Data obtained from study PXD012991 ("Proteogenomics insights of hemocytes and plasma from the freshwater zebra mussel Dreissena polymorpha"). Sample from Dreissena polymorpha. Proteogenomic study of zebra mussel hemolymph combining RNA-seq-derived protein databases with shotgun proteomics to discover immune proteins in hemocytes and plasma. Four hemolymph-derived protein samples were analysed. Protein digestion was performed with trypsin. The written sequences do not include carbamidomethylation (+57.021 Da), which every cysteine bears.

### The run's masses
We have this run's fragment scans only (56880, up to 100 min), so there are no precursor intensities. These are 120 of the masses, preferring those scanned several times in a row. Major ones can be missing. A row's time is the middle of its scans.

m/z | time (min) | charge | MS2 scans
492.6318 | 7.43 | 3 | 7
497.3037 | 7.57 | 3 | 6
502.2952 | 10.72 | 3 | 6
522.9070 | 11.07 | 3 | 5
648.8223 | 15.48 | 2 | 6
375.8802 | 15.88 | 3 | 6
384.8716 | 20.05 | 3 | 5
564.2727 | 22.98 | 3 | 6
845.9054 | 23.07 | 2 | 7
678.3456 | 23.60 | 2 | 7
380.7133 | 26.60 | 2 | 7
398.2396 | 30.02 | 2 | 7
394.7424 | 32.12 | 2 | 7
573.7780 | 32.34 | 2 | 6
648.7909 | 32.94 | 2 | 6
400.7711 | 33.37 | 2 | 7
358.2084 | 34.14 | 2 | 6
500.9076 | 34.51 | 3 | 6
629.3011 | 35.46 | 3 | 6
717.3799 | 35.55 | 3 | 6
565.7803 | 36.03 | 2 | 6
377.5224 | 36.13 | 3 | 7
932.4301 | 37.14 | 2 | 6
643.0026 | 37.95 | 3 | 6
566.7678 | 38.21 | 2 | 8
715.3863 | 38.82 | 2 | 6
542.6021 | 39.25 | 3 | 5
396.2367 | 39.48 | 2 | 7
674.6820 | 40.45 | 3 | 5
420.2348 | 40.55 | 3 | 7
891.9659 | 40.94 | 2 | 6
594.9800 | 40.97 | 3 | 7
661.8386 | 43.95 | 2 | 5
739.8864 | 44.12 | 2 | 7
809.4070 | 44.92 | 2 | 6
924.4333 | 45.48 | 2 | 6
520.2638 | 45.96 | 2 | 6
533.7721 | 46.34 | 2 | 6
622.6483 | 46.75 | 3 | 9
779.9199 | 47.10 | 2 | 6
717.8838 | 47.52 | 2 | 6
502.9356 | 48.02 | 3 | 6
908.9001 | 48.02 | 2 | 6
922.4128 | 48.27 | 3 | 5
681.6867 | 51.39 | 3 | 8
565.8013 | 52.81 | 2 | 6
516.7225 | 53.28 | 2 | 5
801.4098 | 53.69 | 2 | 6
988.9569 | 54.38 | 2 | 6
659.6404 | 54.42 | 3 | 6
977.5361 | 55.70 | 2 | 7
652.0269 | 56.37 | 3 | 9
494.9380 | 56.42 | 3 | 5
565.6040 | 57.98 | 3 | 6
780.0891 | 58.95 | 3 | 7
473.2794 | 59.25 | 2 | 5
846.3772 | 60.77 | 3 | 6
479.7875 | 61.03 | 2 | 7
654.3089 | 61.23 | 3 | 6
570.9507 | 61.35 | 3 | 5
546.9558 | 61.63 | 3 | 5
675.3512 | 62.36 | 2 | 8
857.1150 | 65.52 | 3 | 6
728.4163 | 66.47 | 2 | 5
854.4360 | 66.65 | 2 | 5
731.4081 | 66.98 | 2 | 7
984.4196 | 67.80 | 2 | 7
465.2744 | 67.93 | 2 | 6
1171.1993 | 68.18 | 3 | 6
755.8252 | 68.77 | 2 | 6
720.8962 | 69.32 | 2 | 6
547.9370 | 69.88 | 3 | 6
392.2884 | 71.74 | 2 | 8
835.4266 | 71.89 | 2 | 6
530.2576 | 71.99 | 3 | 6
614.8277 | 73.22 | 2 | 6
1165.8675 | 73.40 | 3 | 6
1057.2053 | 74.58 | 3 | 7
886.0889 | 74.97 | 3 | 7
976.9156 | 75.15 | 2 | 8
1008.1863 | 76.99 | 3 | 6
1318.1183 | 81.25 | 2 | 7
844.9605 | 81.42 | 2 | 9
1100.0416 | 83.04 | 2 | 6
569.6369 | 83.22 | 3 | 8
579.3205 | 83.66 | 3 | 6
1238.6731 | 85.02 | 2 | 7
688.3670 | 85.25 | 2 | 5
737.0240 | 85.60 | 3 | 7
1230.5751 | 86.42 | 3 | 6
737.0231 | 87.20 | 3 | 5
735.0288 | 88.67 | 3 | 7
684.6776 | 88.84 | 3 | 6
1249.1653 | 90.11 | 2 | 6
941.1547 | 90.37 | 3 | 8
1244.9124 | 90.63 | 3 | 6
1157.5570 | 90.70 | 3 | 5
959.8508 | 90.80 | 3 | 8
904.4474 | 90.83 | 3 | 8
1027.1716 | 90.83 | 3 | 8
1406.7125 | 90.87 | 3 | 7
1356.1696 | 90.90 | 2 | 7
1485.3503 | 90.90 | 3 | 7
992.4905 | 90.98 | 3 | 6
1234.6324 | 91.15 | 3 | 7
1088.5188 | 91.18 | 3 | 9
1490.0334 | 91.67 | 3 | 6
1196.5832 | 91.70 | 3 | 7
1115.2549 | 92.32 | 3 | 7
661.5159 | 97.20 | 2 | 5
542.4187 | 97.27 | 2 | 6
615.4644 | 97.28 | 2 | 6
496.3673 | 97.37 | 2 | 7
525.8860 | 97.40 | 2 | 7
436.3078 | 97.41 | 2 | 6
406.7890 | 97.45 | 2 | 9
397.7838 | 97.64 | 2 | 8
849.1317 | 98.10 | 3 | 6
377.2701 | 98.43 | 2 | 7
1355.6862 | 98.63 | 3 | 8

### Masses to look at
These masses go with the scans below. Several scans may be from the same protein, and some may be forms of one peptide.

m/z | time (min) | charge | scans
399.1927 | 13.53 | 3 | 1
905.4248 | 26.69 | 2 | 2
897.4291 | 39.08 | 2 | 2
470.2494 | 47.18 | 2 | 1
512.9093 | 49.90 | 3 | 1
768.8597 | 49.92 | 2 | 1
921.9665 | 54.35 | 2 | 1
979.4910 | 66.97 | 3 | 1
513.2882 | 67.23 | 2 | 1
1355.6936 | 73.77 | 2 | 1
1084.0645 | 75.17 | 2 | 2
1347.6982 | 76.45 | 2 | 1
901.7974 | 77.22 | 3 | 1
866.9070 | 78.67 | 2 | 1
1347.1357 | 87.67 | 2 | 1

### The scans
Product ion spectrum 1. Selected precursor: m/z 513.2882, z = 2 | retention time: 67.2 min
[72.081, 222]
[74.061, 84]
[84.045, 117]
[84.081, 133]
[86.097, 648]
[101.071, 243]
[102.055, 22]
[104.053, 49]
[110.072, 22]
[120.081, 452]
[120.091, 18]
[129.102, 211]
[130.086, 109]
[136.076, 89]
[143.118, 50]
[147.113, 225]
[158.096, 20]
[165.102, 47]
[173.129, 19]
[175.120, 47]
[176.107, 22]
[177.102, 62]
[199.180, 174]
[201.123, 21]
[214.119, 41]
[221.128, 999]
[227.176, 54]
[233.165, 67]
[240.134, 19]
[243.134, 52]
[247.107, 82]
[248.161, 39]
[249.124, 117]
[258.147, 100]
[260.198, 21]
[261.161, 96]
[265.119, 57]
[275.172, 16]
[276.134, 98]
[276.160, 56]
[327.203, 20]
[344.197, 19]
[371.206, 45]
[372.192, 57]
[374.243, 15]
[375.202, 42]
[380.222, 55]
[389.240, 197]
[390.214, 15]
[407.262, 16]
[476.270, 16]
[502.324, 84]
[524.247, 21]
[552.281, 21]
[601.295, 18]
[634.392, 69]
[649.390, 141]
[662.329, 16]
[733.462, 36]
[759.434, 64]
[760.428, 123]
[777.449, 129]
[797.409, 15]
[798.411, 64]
What each peak is:
ion	m/z
a1	74.061
Imm-E-H2O	84.045
Imm-K-NH3	84.081
Imm-L/I	86.097
Imm-Q	101.071
Imm-E	102.055
Imm-F	120.081
y1-H2O	129.102
y1-NH3	130.086
y1	147.113
int(IL-CO)	199.180
a2	221.128
int(IL)	227.176
int(FI-CO)	233.165
int(LE)	243.134
b2	249.124
y2-H2O	258.147
int(FI)	261.161
int(FQ)	276.134
y2	276.160
int(FIL)	374.243
y6-H2O^2	380.222
y3	389.240
y4	502.324
b4	524.247
y5	649.390
y6-H2O	759.434
y6-NH3	760.428
y6	777.449
Call: TFQFILEK, probability 99%

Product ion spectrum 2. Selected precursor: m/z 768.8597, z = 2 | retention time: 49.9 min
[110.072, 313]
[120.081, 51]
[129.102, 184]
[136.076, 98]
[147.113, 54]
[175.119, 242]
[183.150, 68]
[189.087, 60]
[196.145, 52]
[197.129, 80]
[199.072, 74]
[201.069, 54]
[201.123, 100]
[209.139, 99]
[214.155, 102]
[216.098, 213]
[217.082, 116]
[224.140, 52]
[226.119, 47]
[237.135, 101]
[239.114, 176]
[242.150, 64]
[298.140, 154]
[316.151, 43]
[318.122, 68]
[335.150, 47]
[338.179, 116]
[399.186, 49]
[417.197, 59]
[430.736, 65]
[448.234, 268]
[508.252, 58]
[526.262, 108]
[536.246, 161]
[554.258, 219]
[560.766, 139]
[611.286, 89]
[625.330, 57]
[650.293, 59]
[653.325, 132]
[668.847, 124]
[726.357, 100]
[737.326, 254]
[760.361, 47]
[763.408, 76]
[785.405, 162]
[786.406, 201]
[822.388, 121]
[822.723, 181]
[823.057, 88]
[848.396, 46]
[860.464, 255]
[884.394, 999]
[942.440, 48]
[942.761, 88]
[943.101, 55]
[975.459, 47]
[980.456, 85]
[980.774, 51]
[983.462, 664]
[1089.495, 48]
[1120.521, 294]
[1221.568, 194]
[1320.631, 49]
What each peak is:
ion	m/z
Imm-H	110.072
Imm-F	120.081
y1	175.119
a2	189.087
b2-H2O	199.072
int(TV)	201.123
int(HV-CO)	209.139
b2	217.082
int(HV)	237.135
int(TH)	239.114
b3-H2O	298.140
b3	316.151
y2-NH3	318.122
y2	335.150
b4-H2O	399.186
b4	417.197
y3	448.234
a5	526.262
b5-H2O	536.246
b5	554.258
y9^2	560.766
y10^2	611.286
a6	625.330
y5	650.293
b6	653.325
y6	737.326
y7	884.394
y8	983.462
b10	1089.495
y9	1120.521
y10	1221.568
y11	1320.631
Call: DTVTHVFSSDICR, probability 99%

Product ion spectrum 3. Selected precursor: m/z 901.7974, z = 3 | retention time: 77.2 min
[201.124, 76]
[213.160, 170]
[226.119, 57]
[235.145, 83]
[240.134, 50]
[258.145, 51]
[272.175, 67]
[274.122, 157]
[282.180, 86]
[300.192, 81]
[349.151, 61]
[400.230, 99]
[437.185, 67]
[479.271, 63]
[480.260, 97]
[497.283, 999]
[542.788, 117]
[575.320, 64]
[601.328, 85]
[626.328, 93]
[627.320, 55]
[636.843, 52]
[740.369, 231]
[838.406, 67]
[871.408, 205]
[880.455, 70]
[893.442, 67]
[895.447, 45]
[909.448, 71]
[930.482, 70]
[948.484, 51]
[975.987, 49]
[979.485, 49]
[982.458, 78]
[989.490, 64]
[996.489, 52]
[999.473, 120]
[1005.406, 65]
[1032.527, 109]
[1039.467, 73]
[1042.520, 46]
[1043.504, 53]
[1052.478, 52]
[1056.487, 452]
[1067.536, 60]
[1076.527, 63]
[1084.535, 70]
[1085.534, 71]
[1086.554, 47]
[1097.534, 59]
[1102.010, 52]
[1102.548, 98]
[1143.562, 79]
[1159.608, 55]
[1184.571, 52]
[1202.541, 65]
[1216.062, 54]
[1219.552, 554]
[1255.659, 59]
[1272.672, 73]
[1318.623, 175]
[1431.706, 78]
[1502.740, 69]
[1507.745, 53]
What each peak is:
ion	m/z
int(IS)	201.124
b2	213.160
int(PGA)	226.119
b3-H2O	282.180
b3	300.192
int(YGQ)	349.151
y4	400.230
y5-NH3	480.260
y5	497.283
b10-H2O^2	542.788
b11^2	601.328
y6	626.328
b12^2	636.843
y7	740.369
y8	871.408
y17^2	930.482
y9	999.473
y10-NH3	1039.467
y10	1056.487
y11	1219.552
b12-NH3	1255.659
b12	1272.672
y12	1318.623
y13	1431.706
y14	1502.740
Call: VISLTDNTSK(+43.01)VALVYGQMNEPPGAR, probability 85% / something unlisted, probability 15%

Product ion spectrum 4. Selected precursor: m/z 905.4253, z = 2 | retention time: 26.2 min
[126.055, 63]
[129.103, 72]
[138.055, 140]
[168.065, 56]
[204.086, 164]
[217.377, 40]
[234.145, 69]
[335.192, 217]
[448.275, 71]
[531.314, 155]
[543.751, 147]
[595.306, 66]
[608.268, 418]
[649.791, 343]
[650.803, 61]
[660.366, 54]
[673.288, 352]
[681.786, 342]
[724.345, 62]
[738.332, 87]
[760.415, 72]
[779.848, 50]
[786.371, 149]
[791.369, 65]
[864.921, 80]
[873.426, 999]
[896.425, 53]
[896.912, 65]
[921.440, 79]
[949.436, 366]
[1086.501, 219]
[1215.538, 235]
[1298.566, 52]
What each peak is:
ion	m/z
y1-H2O	129.103
y2	234.145
y3	335.192
y4	448.275
y5-CH4SO	531.314
b9^2	543.751
y5	595.306
b10^2	608.268
b6	673.288
b11^2	681.786
y6	724.345
b12^2	738.332
b13-H2O^2	779.848
b7	786.371
precursor-CH4SO^2	873.426
precursor-H2O^2	896.425
precursor-NH3^2	896.912
a8	921.440
b8	949.436
b9	1086.501
b10	1215.538
b11-CH4SO	1298.566
Call: TREGNDLYHEM(+15.99)ITSK, probability 99%

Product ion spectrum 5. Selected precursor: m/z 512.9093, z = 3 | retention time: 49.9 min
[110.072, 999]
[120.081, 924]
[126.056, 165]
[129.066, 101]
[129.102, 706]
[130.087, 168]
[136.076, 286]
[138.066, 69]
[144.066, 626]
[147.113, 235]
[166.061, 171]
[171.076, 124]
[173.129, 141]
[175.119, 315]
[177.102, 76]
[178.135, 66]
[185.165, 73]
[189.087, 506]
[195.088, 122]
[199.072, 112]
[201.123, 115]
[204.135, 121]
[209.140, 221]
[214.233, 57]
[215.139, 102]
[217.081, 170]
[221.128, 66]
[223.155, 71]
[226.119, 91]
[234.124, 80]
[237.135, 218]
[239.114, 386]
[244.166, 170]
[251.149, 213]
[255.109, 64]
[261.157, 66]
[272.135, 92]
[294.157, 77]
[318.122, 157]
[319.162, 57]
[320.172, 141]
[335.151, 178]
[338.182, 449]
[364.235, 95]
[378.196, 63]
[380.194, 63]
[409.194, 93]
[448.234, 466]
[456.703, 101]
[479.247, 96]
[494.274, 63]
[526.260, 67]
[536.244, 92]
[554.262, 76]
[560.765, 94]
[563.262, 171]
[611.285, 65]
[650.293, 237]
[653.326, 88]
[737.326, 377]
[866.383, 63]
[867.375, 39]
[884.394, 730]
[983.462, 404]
Same neutral mass as scan 2, at another charge and at about the same time. Recurring here: that scan's y2, y3, y5, y6, y7, y8, y9^2 and y10^2.
What each peak is:
ion	m/z
Imm-H	110.072
Imm-F	120.081
int(TV-CO)	173.129
y1	175.119
a2	189.087
b2-H2O	199.072
int(TV)	201.123
int(HV-CO)	209.140
b2	217.081
int(HV)	237.135
int(TH)	239.114
y2-NH3	318.122
int(VTH-H2O)	320.172
y2	335.151
int(VTH)	338.182
y3	448.234
a5	526.260
b5-H2O	536.244
b5	554.262
y9^2	560.765
y4	563.262
y10^2	611.285
y5	650.293
b6	653.326
y6	737.326
y7-H2O	866.383
y7-NH3	867.375
y7	884.394
y8	983.462
Call: DTVTHVFSSDICR, probability 99%

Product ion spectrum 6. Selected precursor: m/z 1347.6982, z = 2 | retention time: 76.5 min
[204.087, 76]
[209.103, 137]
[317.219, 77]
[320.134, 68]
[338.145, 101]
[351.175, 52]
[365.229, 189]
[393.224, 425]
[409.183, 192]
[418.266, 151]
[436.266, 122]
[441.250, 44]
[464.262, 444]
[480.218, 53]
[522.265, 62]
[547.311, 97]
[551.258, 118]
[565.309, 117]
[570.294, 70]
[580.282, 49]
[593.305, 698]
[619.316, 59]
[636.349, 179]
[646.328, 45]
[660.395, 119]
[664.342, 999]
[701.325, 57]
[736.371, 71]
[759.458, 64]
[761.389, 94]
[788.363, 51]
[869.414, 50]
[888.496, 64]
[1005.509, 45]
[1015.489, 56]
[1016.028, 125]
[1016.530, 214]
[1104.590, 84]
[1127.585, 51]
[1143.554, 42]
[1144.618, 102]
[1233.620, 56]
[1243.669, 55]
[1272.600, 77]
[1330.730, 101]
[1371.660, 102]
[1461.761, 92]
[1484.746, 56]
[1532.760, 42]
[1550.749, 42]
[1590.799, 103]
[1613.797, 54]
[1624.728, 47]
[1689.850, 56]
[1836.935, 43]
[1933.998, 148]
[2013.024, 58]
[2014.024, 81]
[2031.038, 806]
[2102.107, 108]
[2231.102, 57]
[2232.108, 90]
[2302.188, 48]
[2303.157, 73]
What each peak is:
ion	m/z
int(HA)	209.103
y3	317.219
int(HAE-H2O)	320.134
int(HAE)	338.145
a4	365.229
b4	393.224
int(HAEA)	409.183
y4	418.266
a5	436.266
int(PPFV)	441.250
b5	464.262
y5	547.311
a6	565.309
int(PPFVE)	570.294
b6	593.305
a7	636.349
b7-H2O	646.328
y6	660.395
b7	664.342
y7	759.458
b8	761.389
y8	888.496
b10	1005.509
y18^2	1016.028
y18^2+i	1016.530
b11	1104.590
y10-NH3	1127.585
y10	1144.618
b12	1233.620
y11	1243.669
y12	1330.730
y13	1461.761
b15-H2O	1532.760
b15	1550.749
y14	1590.799
y15	1689.850
y16	1836.935
y17	1933.998
y18-H2O	2013.024
y18-NH3	2014.024
y18	2031.038
y19	2102.107
y20	2231.102
y20+i	2232.108
y21	2302.188
Call: AAIHAEAPPFVEMSVQQEVLETGIK, probability 99%

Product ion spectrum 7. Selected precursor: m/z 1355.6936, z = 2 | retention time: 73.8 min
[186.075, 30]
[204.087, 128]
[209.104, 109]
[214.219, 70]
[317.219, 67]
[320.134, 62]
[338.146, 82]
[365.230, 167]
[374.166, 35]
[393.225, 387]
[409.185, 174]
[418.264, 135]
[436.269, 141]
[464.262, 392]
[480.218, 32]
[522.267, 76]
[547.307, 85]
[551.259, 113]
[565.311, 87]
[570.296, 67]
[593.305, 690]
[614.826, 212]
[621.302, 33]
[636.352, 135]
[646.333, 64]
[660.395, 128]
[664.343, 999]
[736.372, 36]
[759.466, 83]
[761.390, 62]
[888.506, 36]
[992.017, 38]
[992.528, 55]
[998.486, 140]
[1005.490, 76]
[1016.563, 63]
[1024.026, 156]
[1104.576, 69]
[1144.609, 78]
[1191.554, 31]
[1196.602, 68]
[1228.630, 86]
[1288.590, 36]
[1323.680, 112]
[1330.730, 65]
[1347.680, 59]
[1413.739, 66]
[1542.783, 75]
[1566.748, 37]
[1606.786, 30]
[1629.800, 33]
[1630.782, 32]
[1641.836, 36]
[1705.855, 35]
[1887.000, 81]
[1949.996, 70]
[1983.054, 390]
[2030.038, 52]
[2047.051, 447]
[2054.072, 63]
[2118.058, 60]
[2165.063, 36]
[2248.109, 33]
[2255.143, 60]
Compared with scan 6, this peptide measures about 15.99 Da heavier. Shared peaks include scan 6's y3, y4, y5, y6, y7, y8, y10 and y12. Shifted by that mass: that scan's b15 to 1566.748, y14 to 1606.786, y15 to 1705.855, y17 to 1949.996, y18 to 2047.051.
What each peak is:
ion	m/z
int(HA)	209.104
y3	317.219
int(HAE-H2O)	320.134
int(HAE)	338.146
a4	365.230
b4	393.225
int(HAEA)	409.185
y4	418.264
a5	436.269
b5	464.262
y5	547.307
a6	565.311
int(PPFVE)	570.296
b6	593.305
b7-H2O	646.333
y6	660.395
b7	664.343
y7	759.466
b8	761.390
y8	888.506
y9	1016.563
y18^2	1024.026
b11	1104.576
y10	1144.609
y12	1330.730
b15	1566.748
y14	1606.786
y15	1705.855
y17	1949.996
y18-CH4SO	1983.054
y18-NH3	2030.038
y18	2047.051
y19-CH4SO	2054.072
y19	2118.058
Call: AAIHAEAPPFVEM(+15.99)SVQQEVLETGIK, probability 99%

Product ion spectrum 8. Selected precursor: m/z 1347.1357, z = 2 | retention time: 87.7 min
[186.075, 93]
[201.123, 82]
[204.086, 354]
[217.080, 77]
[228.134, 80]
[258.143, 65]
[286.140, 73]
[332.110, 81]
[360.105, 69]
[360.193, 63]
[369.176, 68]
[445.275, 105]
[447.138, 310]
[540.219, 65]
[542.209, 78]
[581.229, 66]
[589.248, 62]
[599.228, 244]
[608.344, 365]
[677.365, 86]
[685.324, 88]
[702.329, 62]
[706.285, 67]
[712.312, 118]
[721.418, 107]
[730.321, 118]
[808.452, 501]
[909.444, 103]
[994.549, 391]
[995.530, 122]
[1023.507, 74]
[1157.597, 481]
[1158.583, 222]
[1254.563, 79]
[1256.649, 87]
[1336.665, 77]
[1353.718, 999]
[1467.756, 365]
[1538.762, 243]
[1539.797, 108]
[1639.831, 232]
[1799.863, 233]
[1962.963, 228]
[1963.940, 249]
What each peak is:
ion	m/z
int(LS)	201.123
int(SE)	217.080
b3	258.143
b4-H2O	369.176
y4	445.275
b6-H2O	599.228
y5	608.344
y11^2	677.365
a7	702.329
b7-H2O	712.312
y6	721.418
b7	730.321
y7	808.452
y8	994.549
y9	1157.597
y10	1256.649
y11-NH3	1336.665
y11	1353.718
y12	1467.756
y13	1538.762
y14	1639.831
y15	1799.863
y16	1962.963
Call: GLSEDDIYCTANPVYWSLYNALK at M+1, probability 99%

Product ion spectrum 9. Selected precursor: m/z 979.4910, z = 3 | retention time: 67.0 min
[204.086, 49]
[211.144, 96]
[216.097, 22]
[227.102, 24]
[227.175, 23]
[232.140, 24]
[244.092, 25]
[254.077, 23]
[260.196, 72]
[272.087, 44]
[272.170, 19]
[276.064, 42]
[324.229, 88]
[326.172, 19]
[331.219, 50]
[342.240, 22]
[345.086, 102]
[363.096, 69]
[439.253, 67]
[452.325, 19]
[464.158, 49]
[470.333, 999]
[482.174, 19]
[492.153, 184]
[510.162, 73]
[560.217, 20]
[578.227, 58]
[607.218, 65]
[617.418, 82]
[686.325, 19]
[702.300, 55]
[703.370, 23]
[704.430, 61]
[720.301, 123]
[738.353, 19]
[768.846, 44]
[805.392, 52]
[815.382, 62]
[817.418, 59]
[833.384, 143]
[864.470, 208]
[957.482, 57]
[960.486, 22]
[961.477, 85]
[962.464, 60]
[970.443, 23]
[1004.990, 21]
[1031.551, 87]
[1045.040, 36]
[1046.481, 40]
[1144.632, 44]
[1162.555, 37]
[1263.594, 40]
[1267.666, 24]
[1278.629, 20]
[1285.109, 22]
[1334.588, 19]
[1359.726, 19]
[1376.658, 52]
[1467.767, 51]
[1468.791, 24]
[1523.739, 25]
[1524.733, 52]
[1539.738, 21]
What each peak is:
ion	m/z
y2	232.140
y9	960.486
y11	1162.555
y12	1263.594
y13	1376.658
y14	1523.739
y14+i	1524.733
Call: GLPVTCEVAPHHLFLTSDDLDTVGQGR at M+2, probability 60% / something unlisted, probability 40%

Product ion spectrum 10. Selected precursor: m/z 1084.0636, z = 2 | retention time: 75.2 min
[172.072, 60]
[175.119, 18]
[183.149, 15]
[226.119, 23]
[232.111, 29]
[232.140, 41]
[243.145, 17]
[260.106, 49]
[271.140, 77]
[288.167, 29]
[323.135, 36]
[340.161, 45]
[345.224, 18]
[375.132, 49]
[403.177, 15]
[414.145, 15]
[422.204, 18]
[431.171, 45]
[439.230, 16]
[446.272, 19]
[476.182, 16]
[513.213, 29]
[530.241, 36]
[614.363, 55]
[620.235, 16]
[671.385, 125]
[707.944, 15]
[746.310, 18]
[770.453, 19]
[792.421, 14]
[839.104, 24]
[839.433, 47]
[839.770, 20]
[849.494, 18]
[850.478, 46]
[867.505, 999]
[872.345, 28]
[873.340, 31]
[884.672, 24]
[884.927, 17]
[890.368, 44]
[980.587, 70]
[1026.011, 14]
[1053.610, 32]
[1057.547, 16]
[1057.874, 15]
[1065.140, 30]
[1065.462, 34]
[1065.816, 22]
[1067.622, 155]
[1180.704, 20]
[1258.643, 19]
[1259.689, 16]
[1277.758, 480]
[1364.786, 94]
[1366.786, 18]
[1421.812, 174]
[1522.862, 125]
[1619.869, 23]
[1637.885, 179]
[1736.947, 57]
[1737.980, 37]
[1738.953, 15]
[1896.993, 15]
What each peak is:
ion	m/z
b2	172.072
y1	175.119
int(GPA)	226.119
int(VC-CO)	232.111
y2	232.140
a3	243.145
int(VC)	260.106
b3	271.140
y3	345.224
int(CVD)	375.132
a4	403.177
b4-NH3	414.145
b4	431.171
y4	446.272
int(CVDT)	476.182
b5-NH3	513.213
b5	530.241
y6	614.363
y7	671.385
b7	746.310
y8	770.453
y9-H2O	849.494
y9-NH3	850.478
y9	867.505
b9-NH3	873.340
b9	890.368
y10	980.587
y11	1067.622
y12	1180.704
y13	1277.758
y14	1364.786
y15	1421.812
y16	1522.862
y17-H2O	1619.869
y17	1637.885
y18	1736.947
y19	1896.993
Call: GNVCVDTGSPISIPVGPATLGR, probability 99%

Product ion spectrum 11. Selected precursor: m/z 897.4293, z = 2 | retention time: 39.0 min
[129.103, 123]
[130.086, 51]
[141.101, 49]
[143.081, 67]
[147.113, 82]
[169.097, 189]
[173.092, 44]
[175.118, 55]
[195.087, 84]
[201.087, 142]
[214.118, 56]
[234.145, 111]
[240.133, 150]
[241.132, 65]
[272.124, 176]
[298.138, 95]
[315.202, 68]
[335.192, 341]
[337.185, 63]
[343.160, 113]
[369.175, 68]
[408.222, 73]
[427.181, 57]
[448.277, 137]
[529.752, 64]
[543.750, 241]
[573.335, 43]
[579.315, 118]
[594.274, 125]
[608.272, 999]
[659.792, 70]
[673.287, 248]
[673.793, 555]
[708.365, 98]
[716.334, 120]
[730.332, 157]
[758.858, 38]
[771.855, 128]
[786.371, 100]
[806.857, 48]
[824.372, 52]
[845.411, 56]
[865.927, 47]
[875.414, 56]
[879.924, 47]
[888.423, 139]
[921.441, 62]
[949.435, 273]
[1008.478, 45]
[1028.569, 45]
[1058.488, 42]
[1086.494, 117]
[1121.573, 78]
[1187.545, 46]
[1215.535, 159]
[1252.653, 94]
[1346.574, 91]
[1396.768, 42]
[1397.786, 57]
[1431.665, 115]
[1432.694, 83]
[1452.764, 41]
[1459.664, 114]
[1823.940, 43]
Relative to scan 4, this peptide measures about 15.99 Da lighter. Recurring here: scan 4's b8, b9, b9^2, b10, b10^2, y2, y3 and y4. Shifted by that mass, divided by the ion's charge: that scan's b11^2 to 673.793, b12^2 to 730.332, y5 to 579.315, y6 to 708.365.
What each peak is:
ion	m/z
y1-H2O	129.103
y1-NH3	130.086
y1	147.113
y2	234.145
b2-NH3	241.132
y3	335.192
int(NDL)	343.160
y4	448.277
b9^2	543.750
y5	579.315
b10^2	608.272
b6	673.287
b11^2	673.793
y6	708.365
b12^2	730.332
b13-H2O^2	771.855
b7	786.371
b14^2	824.372
y7	845.411
precursor-H2O^2	888.423
a8	921.441
b8	949.435
y8	1008.478
b9	1086.494
y9	1121.573
a10	1187.545
b10	1215.535
b11	1346.574
a12	1431.665
b12	1459.664
Call: TREGNDLYHEMITSK, probability 99%

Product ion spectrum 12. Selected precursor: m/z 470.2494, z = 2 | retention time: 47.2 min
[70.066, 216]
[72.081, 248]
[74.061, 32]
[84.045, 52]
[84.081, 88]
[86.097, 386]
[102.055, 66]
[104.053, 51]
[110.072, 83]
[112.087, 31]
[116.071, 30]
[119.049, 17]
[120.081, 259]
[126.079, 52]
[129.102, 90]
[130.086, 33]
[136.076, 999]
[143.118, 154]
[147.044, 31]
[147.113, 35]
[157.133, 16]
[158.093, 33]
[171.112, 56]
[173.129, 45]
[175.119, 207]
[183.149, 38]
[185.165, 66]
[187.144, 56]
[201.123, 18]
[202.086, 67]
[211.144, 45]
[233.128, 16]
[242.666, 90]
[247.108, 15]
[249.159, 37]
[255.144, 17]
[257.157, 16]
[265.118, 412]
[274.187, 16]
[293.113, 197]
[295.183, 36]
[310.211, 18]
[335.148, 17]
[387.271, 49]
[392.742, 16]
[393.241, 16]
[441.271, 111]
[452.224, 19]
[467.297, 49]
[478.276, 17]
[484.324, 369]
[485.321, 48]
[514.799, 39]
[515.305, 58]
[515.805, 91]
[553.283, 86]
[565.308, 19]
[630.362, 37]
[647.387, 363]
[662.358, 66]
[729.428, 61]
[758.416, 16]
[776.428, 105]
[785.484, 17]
What each peak is:
ion	m/z
Imm-P	70.066
Imm-V	72.081
Imm-E-H2O	84.045
Imm-L/I	86.097
Imm-E	102.055
Imm-R-NH3	112.087
Imm-Y	136.076
y1-NH3	158.093
y1	175.119
int(PL-CO)	183.149
int(PL)	211.144
y4^2	242.666
a2	265.118
y2	274.187
b2	293.113
int(PLV)	310.211
y3	387.271
y4-NH3	467.297
y4	484.324
y5-NH3	630.362
y5	647.387
y6-H2O	758.416
y6	776.428
Call: YEYPLVR, probability 99%

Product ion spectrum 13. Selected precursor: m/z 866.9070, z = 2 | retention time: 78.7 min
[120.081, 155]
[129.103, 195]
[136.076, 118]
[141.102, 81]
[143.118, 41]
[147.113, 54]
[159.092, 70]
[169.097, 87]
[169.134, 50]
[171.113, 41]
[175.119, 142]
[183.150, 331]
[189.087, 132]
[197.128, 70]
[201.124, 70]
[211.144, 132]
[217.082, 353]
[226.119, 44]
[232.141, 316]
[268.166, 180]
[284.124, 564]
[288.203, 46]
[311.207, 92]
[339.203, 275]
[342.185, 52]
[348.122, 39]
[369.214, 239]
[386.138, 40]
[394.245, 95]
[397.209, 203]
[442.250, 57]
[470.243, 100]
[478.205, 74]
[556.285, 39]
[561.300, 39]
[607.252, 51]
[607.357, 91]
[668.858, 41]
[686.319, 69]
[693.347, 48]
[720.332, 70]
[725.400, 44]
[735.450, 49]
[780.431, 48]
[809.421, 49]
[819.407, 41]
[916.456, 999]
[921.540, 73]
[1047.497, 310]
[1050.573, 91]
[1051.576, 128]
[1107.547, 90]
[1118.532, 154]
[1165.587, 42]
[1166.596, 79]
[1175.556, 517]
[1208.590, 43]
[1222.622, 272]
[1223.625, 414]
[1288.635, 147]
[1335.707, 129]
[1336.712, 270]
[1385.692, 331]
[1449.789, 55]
What each peak is:
ion	m/z
int(LG-CO)	143.118
int(PV-CO)	169.134
int(LG)	171.113
y1	175.119
int(PL-CO)	183.150
a2	189.087
int(PV)	197.128
int(PL)	211.144
b2	217.082
y2	232.141
int(PLG)	268.166
int(PLGA)	339.203
int(MPL)	342.185
b3	348.122
int(PLGAM)	470.243
y4	478.205
y5	607.252
b7	686.319
y13^2	693.347
y6	720.332
y7	819.407
y8	916.456
y9	1047.497
y10	1118.532
y11	1175.556
y12	1288.635
y13	1385.692
Call: SEMPLGAMPVLEMDGR, probability 99%

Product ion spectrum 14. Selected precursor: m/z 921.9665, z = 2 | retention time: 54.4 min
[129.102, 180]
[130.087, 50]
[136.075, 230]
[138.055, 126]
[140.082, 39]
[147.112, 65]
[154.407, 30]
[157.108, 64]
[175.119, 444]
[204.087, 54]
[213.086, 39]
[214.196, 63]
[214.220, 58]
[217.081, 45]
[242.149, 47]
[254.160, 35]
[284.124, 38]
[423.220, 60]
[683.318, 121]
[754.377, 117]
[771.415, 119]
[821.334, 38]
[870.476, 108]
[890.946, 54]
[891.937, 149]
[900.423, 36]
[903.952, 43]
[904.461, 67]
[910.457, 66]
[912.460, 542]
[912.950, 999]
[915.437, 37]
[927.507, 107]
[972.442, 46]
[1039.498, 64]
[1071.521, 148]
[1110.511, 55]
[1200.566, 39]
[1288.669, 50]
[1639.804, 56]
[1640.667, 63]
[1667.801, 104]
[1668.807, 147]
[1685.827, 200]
What each peak is:
ion	m/z
Imm-Y	136.075
y1-H2O	157.108
y1	175.119
int(SE)	217.081
int(LQ)	242.149
b2	254.160
b6-NH3	754.377
b6	771.415
b7	870.476
precursor-H2O^2	912.460
precursor-NH3^2	912.950
y7	915.437
b8	927.507
y8	972.442
y9	1071.521
y10	1200.566
b11	1288.669
a14	1639.804
b14	1667.801
y14-NH3	1668.807
y14	1685.827
Call: RPFLQEVGPYTYSER at M+1, probability 99%

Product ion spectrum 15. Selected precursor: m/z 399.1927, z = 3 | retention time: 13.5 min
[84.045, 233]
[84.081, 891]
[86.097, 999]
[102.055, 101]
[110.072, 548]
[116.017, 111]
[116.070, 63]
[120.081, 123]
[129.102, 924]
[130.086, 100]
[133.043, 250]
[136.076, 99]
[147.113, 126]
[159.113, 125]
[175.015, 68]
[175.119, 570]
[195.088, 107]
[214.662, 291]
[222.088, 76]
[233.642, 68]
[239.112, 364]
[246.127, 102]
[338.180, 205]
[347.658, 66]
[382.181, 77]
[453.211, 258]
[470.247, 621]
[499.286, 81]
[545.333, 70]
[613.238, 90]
What each peak is:
ion	m/z
Imm-L/I	86.097
Imm-H	110.072
Imm-C(cam)	133.043
y1	175.119
b2	239.112
b3	338.180
y3-NH3	382.181
b4	453.211
y4	470.247
b5	613.238
Call: THVDCIASHR, probability 99%

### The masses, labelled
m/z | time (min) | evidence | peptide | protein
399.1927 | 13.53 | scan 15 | THVDCIASHR | aspartate carbamoyltransferase (A0A9D4RPC5)
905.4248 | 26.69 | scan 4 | TREGNDLYHEM(+15.99)ITSK | ATP synthase subunit beta (A0A9D4HJY7)
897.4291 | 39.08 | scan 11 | TREGNDLYHEMITSK | ATP synthase subunit beta (A0A9D4HJY7)
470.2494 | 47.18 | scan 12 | YEYPLVR | Scavenger receptor class B member 1 (A0A9D4LDU4)
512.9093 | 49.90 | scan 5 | DTVTHVFSSDICR | Scavenger receptor class B member 1 (A0A9D4LDU4)
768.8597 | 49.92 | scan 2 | DTVTHVFSSDICR | Scavenger receptor class B member 1 (A0A9D4LDU4)
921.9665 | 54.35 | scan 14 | RPFLQEVGPYTYSER at M+1 | Scavenger receptor class B member 1 (A0A9D4LDU4)
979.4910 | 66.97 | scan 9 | GLPVTCEVAPHHLFLTSDDLDTVGQGR at M+2 (uncertain) | aspartate carbamoyltransferase (A0A9D4RPC5), if the peptide is right
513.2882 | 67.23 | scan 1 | TFQFILEK | Scavenger receptor class B member 1 (A0A9D4LDU4)
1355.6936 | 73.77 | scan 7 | AAIHAEAPPFVEM(+15.99)SVQQEVLETGIK | ATP synthase subunit beta (A0A9D4HJY7)
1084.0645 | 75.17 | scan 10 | GNVCVDTGSPISIPVGPATLGR | ATP synthase subunit beta (A0A9D4HJY7)
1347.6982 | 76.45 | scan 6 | AAIHAEAPPFVEMSVQQEVLETGIK | ATP synthase subunit beta (A0A9D4HJY7)
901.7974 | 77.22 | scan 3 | VISLTDNTSK(+43.01)VALVYGQMNEPPGAR | ATP synthase subunit beta (A0A9D4HJY7)
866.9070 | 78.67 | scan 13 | SEMPLGAMPVLEMDGR | Glutathione S-transferase (A0A9D4MMT1)
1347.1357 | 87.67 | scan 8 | GLSEDDIYCTANPVYWSLYNALK at M+1 | Scavenger receptor class B member 1 (A0A9D4LDU4)

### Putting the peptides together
- Scans 1, 2, 5, 8, 12 and 14: 5 peptides of Scavenger receptor class B member 1 (DPMN_097738, A0A9D4LDU4). These scans cover residues 82-96, 117-124, 128-157 and 269-281 of its 410 residues.
- Scans 3, 4, 6, 7, 10 and 11: 4 peptides of ATP synthase subunit beta (DPMN_063231, A0A9D4HJY7). These scans cover residues 117-138, 159-183 and 235-274 of its 523 residues.